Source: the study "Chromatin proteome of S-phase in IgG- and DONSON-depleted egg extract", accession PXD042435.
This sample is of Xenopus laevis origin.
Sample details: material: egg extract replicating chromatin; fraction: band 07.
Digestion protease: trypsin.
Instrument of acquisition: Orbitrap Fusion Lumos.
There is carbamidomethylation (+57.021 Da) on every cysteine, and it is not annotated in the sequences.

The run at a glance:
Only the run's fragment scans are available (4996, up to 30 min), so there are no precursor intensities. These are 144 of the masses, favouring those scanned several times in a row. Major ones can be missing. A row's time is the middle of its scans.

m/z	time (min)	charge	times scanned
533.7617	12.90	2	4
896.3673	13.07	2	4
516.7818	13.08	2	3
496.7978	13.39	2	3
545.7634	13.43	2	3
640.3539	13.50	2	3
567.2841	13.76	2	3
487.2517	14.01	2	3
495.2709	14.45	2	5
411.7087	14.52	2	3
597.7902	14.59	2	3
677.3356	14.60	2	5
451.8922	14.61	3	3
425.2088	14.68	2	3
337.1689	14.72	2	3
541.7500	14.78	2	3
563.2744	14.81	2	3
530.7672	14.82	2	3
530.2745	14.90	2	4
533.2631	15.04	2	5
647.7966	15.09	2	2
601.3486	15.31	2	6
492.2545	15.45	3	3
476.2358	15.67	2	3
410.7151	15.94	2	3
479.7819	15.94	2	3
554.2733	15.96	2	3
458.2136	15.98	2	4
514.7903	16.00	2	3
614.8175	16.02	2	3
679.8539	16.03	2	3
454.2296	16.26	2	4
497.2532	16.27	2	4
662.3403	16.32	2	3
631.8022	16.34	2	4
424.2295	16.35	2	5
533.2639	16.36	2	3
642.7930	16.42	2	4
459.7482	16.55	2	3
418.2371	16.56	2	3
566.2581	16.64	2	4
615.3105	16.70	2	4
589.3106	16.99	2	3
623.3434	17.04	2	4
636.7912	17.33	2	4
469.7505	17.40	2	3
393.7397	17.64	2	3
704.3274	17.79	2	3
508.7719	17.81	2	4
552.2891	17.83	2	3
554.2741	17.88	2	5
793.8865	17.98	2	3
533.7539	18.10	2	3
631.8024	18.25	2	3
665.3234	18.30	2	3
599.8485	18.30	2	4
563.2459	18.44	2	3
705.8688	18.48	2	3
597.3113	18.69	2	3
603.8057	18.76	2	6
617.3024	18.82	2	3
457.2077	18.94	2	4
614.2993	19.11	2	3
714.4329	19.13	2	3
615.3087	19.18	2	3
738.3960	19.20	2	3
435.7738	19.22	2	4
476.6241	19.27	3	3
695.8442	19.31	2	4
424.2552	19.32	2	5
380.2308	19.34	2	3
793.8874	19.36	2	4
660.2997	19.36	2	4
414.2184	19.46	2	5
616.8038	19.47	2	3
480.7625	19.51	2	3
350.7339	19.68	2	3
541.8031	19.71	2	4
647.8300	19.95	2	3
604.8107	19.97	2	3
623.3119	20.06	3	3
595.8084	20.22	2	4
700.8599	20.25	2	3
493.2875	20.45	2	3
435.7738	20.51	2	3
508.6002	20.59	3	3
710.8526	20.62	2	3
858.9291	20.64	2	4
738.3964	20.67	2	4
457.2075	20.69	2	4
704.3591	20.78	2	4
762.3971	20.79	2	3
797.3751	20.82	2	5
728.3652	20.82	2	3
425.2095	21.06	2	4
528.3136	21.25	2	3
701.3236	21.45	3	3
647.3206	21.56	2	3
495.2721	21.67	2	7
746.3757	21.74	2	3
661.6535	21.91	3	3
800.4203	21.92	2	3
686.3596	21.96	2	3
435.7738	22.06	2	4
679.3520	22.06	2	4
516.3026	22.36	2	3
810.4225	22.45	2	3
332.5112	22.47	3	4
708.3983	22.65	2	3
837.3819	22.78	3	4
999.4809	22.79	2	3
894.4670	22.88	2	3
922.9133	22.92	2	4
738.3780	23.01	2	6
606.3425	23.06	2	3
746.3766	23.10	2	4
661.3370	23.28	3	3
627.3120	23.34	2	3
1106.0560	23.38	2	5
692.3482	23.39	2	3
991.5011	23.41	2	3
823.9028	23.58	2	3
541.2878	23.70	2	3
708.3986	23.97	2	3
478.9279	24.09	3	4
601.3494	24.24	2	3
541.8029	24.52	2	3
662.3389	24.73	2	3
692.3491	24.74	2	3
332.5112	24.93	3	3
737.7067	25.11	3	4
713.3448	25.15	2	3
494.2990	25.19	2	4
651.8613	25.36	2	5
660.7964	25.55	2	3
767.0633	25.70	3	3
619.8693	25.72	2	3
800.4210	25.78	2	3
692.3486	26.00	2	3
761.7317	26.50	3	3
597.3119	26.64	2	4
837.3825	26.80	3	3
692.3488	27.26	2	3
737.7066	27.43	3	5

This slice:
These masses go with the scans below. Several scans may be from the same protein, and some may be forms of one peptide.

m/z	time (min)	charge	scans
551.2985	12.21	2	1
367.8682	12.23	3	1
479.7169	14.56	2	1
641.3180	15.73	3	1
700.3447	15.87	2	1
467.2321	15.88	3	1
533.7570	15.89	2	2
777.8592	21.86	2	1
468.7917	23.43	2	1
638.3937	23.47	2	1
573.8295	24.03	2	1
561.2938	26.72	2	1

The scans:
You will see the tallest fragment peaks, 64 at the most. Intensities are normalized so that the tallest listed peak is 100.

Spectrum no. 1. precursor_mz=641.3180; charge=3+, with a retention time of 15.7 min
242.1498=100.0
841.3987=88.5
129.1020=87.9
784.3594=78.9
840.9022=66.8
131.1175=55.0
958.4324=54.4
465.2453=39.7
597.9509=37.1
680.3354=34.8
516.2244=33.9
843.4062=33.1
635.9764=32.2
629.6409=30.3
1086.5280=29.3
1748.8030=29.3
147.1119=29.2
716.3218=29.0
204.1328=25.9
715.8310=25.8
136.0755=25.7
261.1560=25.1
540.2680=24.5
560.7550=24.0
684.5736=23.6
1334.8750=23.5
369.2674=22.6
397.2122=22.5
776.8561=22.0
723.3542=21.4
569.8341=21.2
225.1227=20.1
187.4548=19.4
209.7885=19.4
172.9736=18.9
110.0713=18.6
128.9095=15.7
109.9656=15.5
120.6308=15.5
Matched peaks: 110.0713 = imm. H; 129.1020 = y1-H2O; 136.0755 = imm. Y; 147.1119 = y1; 204.1328 = y2; 225.1227 = b2-NH3; 242.1498 = b2; 261.1560 = y3; 465.2453 = y5; 680.3354 = y7; 715.8310 = y13^2; 784.3594 = y14^2; 840.9022 = y15^2; 841.3987 = y15^2 13C; 843.4062 = y8; 958.4324 = y9; 1086.5280 = y10
Rank 1: LQLHESQKDYSQGFGGK (confidence 99%)
Source protein: Cortactin S homeolog (cttn.S, B7ZQN6)

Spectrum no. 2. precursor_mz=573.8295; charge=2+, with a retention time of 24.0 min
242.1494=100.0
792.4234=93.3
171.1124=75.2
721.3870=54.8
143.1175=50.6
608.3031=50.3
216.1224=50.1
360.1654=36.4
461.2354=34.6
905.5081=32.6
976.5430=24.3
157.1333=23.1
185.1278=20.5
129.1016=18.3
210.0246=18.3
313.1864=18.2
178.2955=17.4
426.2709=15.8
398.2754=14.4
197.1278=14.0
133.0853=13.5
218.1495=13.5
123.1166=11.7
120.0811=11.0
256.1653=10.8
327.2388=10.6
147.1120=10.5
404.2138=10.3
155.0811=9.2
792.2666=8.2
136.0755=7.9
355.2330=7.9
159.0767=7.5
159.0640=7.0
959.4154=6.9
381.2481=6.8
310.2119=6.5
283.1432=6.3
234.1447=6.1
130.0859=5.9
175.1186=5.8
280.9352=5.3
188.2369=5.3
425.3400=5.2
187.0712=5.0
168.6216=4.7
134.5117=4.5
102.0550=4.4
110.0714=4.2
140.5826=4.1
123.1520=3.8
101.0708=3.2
Matched peaks: 102.0550 = imm. E; 120.0811 = imm. F; 129.1016 = y1-H2O; 130.0859 = y1-NH3; 143.1175 = a2; 147.1120 = y1; 157.1333 = internal LA-CO; 159.0767 = internal GE-CO; 171.1124 = b2; 185.1278 = internal LA; 187.0712 = internal GE; 218.1495 = y2; 242.1494 = b3; 256.1653 = internal ALA; 327.2388 = a4; 355.2330 = b4; 398.2754 = a5; 404.2138 = y4; 426.2709 = b5; 461.2354 = y5; 608.3031 = y6; 721.3870 = y7; 792.4234 = y8; 905.5081 = y9; 976.5430 = y10
Rank 1: GLALALFGGEAK (confidence 99%)
Source protein: DNA replication licensing factor mcm2 (mcm2, P55861)

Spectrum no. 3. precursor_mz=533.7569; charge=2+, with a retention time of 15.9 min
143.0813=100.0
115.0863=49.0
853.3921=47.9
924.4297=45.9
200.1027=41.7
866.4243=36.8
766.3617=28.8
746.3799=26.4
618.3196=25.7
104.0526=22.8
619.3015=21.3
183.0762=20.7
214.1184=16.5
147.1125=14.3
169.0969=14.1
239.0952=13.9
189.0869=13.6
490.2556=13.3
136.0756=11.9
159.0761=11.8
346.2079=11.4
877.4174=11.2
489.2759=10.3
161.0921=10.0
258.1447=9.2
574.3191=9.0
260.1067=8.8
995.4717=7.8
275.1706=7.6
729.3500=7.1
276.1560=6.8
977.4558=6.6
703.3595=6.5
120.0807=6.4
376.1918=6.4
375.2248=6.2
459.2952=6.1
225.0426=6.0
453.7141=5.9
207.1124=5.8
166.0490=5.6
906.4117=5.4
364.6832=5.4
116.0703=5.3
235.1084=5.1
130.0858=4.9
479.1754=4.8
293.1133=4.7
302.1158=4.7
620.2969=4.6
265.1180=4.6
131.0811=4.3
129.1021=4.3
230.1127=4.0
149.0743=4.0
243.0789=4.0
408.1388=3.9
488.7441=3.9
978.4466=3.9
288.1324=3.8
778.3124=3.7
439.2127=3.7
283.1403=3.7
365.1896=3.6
Matched peaks: 115.0863 = a2; 120.0807 = imm. F; 129.1021 = y1-H2O; 130.0858 = y1-NH3; 131.0811 = internal AS-CO; 143.0813 = b2; 147.1125 = y1; 159.0761 = internal AS; 207.1124 = internal SF-CO; 214.1184 = b3; 230.1127 = internal AAS; 235.1084 = internal SF; 258.1447 = y2-H2O; 276.1560 = y2; 283.1403 = b4-H2O; 375.2248 = y3; 453.7141 = y8-H2O^2; 479.1754 = internal SFED; 490.2556 = y4; 619.3015 = y5; 766.3617 = y6; 853.3921 = y7; 906.4117 = y8-H2O; 924.4297 = y8; 977.4558 = y9-H2O; 978.4466 = y9-NH3; 995.4717 = y9
Rank 1: AAASFEDVEK (confidence 99%)
Source protein: Cortactin S homeolog (cttn.S, B7ZQN6)

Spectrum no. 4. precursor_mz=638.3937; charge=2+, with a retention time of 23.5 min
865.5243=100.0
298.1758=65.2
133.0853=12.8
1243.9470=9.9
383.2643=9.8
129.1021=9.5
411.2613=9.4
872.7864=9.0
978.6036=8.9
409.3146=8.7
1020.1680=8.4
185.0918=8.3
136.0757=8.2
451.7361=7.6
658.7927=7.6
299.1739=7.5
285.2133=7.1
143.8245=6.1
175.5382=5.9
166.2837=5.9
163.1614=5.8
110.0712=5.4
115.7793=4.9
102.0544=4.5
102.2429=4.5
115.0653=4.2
Matched peaks: none made
Rank 1: unassigned

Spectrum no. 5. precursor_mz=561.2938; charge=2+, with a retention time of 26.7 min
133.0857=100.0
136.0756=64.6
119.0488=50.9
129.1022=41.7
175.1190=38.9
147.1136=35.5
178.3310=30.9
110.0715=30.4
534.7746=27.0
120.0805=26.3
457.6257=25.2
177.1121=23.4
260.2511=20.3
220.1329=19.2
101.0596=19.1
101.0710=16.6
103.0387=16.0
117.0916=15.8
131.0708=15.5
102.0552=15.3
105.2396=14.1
Matched peaks: none made
Rank 1: no reliable match

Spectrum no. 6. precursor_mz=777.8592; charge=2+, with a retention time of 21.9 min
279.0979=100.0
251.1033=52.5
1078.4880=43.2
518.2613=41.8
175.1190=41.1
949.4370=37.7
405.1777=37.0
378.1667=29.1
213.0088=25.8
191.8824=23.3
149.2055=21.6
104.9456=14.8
Matched peaks: 175.1190 = y1; 251.1033 = a2; 279.0979 = b2; 378.1667 = b3; 949.4370 = y8; 1078.4880 = y9
Rank 1: DYVVEDDVNM(ox)AIR (confidence 90%)
Source protein: DNA replication licensing factor mcm2 (mcm2, P55861)

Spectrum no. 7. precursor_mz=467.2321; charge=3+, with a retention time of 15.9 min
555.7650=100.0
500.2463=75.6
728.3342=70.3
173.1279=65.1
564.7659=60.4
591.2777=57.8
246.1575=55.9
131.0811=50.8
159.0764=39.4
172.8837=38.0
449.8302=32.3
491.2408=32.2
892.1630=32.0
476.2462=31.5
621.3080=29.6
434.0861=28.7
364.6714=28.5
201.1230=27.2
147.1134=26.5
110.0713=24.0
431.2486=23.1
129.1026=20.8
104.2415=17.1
Matched peaks: 110.0713 = imm. H; 131.0811 = a2; 159.0764 = b2; 173.1279 = internal SL-CO; 201.1230 = internal SL; 246.1575 = y2; 364.6714 = y6^2; 476.2462 = y4; 491.2408 = y9-H2O^2; 500.2463 = y9^2; 555.7650 = y10-H2O^2; 564.7659 = y10^2; 591.2777 = y5; 621.3080 = y11^2; 728.3342 = y6
Rank 1: ASLEGTLHDTEAR (confidence 99%)
Source protein: Keratin, type I cytoskeletal 18-B (krt18-b, Q7SY65) (or a close relative)

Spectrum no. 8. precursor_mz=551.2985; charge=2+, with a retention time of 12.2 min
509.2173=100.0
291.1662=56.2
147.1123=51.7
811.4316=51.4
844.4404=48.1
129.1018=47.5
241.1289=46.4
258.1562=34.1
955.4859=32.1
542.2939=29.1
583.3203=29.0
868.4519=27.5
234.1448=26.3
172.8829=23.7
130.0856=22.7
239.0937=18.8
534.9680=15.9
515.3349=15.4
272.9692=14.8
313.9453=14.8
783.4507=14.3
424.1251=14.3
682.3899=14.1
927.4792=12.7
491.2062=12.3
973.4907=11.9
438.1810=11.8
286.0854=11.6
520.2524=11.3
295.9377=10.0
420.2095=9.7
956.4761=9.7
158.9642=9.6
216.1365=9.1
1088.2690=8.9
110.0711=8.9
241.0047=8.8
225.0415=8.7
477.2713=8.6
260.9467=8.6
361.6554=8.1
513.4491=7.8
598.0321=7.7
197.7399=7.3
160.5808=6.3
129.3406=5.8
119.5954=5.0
Matched peaks: 129.1018 = y1-H2O; 130.0856 = y1-NH3; 147.1123 = y1; 216.1365 = y2-H2O; 234.1448 = y2; 241.1289 = b2-NH3; 258.1562 = b2; 291.1662 = y3; 420.2095 = y4; 542.2939 = prec-H2O^2; 583.3203 = b5; 682.3899 = b6; 811.4316 = b7; 844.4404 = y8; 868.4519 = b8; 955.4859 = b9
Rank 1: TRPVEVEGSK (confidence 99%)
Source protein: Cortactin S homeolog (cttn.S, B7ZQN6)

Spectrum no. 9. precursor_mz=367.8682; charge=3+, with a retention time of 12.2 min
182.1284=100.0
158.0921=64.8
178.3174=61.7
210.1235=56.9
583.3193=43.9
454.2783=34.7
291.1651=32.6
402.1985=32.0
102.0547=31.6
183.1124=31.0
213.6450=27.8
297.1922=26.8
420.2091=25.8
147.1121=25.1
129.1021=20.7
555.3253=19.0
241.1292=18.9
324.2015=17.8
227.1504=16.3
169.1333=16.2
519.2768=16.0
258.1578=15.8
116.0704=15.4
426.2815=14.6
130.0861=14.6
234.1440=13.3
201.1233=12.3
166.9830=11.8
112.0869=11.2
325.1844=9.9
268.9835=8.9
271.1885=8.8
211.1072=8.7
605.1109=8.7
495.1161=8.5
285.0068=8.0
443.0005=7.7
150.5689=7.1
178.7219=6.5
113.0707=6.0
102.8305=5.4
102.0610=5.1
Same neutral mass as scan 8, in a different charge state and at about the same time. The peaks in common include that scan's b2, b5, y1, y2, y3 and y4.
Matched peaks: 102.0547 = imm. E; 112.0869 = imm. R-NH3; 129.1021 = y1-H2O; 130.0861 = y1-NH3; 147.1121 = y1; 234.1440 = y2; 241.1292 = b2-NH3; 258.1578 = b2; 291.1651 = y3; 402.1985 = y4-H2O; 420.2091 = y4; 426.2815 = a4; 454.2783 = b4; 519.2768 = y5; 555.3253 = a5; 583.3193 = b5
Rank 1: TRPVEVEGSK (confidence 99%)
Source protein: Cortactin S homeolog (cttn.S, B7ZQN6)

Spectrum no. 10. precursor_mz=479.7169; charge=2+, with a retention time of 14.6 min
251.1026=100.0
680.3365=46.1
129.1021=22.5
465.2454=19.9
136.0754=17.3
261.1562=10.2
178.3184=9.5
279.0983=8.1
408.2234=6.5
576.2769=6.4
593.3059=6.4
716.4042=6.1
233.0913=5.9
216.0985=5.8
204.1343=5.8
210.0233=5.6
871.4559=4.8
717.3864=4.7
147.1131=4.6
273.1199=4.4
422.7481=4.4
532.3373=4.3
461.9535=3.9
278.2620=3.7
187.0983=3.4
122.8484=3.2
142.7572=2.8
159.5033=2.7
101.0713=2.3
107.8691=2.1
Compared with scan 1, this peptide measures about 963.51 Da lighter. The peaks in common include that scan's y1, y2, y3, y5 and y7.
Matched peaks: 101.0713 = imm. Q; 129.1021 = y1-H2O; 136.0754 = imm. Y; 147.1131 = y1; 204.1343 = y2; 216.0985 = internal SQ; 251.1026 = a2; 261.1562 = y3; 273.1199 = internal SQG; 279.0983 = b2; 408.2234 = y4; 465.2454 = y5; 576.2769 = y6-NH3; 593.3059 = y6; 680.3365 = y7
Rank 1: DYSQGFGGK (confidence 99%)
Source protein: Cortactin S homeolog (cttn.S, B7ZQN6)

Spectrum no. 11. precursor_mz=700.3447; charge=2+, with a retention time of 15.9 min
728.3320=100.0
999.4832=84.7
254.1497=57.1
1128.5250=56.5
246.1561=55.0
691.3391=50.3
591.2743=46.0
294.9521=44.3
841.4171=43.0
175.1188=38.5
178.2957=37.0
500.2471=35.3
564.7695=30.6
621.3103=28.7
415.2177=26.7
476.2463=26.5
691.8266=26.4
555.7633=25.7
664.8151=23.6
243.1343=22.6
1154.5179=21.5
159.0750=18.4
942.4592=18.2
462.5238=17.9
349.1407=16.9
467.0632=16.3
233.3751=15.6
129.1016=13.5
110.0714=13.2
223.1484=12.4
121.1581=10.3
Same neutral mass as scan 7, in a different charge state and at about the same time. Shared peaks include scan 7's b2, y2, y4, y5, y6, y9^2, y10^2 and y11^2.
Matched peaks: 110.0714 = imm. H; 159.0750 = b2; 175.1188 = y1; 243.1343 = internal LE; 246.1561 = y2; 254.1497 = b3-H2O; 476.2463 = y4; 500.2471 = y9^2; 555.7633 = y10-H2O^2; 564.7695 = y10^2; 591.2743 = y5; 621.3103 = y11^2; 691.3391 = prec-H2O^2; 691.8266 = prec-NH3^2; 728.3320 = y6; 841.4171 = y7; 942.4592 = y8; 999.4832 = y9; 1128.5250 = y10; 1154.5179 = b11
Rank 1: ASLEGTLHDTEAR (confidence 99%)
Source protein: Keratin, type I cytoskeletal 18-B (krt18-b, Q7SY65) (or a close relative)

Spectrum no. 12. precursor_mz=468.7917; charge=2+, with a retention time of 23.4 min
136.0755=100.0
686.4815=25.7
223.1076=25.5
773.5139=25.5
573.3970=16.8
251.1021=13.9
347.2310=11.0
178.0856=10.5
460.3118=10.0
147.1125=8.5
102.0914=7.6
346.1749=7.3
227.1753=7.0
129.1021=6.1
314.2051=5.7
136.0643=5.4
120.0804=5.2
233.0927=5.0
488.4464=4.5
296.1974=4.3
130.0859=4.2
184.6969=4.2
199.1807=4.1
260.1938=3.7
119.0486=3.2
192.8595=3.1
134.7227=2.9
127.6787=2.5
Matched peaks: 129.1021 = y1-H2O; 130.0859 = y1-NH3; 136.0755 = imm. Y; 147.1125 = y1; 199.1807 = internal LL-CO; 223.1076 = a2; 227.1753 = internal LL; 233.0927 = b2-H2O; 251.1021 = b2; 296.1974 = internal SLL-H2O; 314.2051 = internal SLL; 346.1749 = b3-H2O; 460.3118 = y4; 573.3970 = y5; 686.4815 = y6; 773.5139 = y7
Rank 1: YSLLTLVK (confidence 98%)
Source protein: KIAA1109 L homeolog isoform X1 (kiaa1109.L, A0A8J1M4P9)

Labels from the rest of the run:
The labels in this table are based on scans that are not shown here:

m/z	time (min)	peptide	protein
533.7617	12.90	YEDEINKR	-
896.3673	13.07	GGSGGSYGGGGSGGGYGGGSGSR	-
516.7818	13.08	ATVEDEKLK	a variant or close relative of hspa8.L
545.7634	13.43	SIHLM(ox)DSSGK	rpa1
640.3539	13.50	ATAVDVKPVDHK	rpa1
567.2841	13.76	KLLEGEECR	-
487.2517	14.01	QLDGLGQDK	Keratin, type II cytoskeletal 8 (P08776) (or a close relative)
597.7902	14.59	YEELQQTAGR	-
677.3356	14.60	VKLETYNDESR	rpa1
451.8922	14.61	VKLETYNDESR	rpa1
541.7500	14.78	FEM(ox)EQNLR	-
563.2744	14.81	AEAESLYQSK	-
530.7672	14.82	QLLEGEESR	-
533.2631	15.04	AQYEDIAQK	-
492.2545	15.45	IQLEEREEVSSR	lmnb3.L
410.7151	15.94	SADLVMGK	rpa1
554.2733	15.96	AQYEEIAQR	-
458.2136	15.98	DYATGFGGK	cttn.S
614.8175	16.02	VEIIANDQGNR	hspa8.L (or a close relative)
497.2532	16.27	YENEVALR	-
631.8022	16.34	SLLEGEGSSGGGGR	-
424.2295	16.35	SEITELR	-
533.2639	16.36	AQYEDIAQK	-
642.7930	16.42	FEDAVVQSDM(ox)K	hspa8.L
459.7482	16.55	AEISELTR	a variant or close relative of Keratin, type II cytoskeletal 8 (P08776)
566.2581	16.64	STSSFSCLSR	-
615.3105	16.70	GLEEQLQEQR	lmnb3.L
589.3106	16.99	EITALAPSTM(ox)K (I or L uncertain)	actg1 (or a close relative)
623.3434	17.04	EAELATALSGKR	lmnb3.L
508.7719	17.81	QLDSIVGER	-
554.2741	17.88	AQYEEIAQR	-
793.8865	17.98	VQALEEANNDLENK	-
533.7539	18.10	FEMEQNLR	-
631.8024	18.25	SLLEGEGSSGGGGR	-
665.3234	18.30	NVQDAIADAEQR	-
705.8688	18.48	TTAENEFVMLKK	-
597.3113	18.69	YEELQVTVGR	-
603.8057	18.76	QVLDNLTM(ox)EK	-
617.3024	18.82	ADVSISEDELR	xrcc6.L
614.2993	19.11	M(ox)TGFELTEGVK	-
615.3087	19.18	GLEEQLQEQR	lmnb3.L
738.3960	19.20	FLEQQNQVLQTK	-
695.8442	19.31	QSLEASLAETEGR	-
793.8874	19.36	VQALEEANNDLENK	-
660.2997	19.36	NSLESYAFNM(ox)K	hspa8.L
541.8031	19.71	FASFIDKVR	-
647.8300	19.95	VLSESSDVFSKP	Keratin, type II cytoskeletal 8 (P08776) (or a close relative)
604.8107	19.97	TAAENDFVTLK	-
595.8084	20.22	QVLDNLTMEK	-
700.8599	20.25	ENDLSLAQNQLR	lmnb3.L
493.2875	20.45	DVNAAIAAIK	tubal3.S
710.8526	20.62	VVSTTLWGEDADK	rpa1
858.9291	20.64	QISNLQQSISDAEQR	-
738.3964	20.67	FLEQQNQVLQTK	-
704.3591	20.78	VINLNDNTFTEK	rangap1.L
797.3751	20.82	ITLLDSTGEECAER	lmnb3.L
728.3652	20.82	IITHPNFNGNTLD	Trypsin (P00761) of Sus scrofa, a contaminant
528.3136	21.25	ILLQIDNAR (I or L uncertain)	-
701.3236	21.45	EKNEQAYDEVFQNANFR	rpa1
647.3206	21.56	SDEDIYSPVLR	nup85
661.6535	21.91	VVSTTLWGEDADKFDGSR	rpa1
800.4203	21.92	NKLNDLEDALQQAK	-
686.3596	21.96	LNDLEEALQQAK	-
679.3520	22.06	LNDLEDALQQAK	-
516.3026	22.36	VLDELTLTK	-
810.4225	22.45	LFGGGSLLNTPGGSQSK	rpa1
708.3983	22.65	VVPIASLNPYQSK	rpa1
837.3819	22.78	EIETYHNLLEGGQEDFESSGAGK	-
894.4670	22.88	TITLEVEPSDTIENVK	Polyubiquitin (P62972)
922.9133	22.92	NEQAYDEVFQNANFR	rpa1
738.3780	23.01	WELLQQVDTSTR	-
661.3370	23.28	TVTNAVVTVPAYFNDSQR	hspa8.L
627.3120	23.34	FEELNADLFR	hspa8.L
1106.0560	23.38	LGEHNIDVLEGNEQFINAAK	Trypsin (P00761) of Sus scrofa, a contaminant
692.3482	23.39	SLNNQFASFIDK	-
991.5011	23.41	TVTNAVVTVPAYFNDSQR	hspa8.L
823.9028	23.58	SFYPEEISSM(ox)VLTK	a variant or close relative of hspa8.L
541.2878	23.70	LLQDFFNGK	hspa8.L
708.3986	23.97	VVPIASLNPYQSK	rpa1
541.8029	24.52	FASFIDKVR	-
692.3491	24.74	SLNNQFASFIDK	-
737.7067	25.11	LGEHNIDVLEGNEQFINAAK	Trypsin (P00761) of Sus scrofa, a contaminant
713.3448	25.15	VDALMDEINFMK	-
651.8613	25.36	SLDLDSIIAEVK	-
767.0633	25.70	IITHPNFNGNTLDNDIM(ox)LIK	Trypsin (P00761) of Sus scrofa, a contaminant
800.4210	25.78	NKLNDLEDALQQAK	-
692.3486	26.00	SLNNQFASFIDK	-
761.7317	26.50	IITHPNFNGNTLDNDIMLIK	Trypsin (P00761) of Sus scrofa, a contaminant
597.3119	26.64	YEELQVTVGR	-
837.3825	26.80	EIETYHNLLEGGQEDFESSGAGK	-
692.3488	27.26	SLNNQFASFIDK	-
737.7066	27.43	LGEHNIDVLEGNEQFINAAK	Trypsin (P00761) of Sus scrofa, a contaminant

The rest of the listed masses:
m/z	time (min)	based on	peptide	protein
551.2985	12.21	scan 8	TRPVEVEGSK	cttn.S
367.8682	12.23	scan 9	TRPVEVEGSK	cttn.S
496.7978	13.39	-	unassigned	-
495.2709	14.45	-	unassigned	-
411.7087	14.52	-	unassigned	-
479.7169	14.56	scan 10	DYSQGFGGK	cttn.S
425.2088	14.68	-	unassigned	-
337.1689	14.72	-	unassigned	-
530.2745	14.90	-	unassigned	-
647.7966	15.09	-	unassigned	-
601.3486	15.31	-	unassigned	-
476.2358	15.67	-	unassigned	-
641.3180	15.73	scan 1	LQLHESQKDYSQGFGGK	cttn.S
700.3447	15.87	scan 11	ASLEGTLHDTEAR	krt18-b (or a close relative)
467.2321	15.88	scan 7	ASLEGTLHDTEAR	krt18-b (or a close relative)
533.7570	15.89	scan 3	AAASFEDVEK	cttn.S
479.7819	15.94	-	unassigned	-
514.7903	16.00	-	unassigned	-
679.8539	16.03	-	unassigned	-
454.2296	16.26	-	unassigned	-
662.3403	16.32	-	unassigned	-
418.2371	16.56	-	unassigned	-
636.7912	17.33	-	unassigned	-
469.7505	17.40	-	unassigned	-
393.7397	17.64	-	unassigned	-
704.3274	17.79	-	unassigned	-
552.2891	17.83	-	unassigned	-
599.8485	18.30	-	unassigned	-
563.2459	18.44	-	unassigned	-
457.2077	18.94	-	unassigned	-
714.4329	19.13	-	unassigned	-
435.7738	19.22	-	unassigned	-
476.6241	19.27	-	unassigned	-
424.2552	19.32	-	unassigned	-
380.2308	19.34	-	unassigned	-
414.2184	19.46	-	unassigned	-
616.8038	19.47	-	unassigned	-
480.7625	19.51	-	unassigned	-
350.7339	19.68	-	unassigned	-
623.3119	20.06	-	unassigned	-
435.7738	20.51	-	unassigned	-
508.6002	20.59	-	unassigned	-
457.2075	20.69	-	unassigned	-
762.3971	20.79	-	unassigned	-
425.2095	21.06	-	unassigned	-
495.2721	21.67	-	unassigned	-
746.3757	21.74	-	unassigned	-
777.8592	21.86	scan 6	DYVVEDDVNM(ox)AIR	mcm2
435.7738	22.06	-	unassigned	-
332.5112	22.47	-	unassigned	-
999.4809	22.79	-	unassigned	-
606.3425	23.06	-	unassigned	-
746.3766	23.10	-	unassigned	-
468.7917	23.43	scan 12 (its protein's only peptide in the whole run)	YSLLTLVK	KIAA1109 L homeolog isoform X1 (A0A8J1M4P9) (rests on one peptide)
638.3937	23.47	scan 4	unassigned	-
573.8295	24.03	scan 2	GLALALFGGEAK	mcm2
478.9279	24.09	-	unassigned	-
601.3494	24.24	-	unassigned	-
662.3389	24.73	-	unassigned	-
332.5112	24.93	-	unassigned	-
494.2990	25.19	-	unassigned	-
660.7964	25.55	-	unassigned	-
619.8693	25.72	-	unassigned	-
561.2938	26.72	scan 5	unassigned	-

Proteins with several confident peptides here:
- Scans 1, 3, 8, 9 and 10: 4 peptides of Cortactin S homeolog (cttn.S, B7ZQN6). These scans cover residues 291-307, 318-327 and 335-344 of its 530 residues.
- Scans 2 and 6: 2 peptides of DNA replication licensing factor mcm2 (mcm2, P55861). These scans cover residues 479-490 and 766-778 of its 886 residues.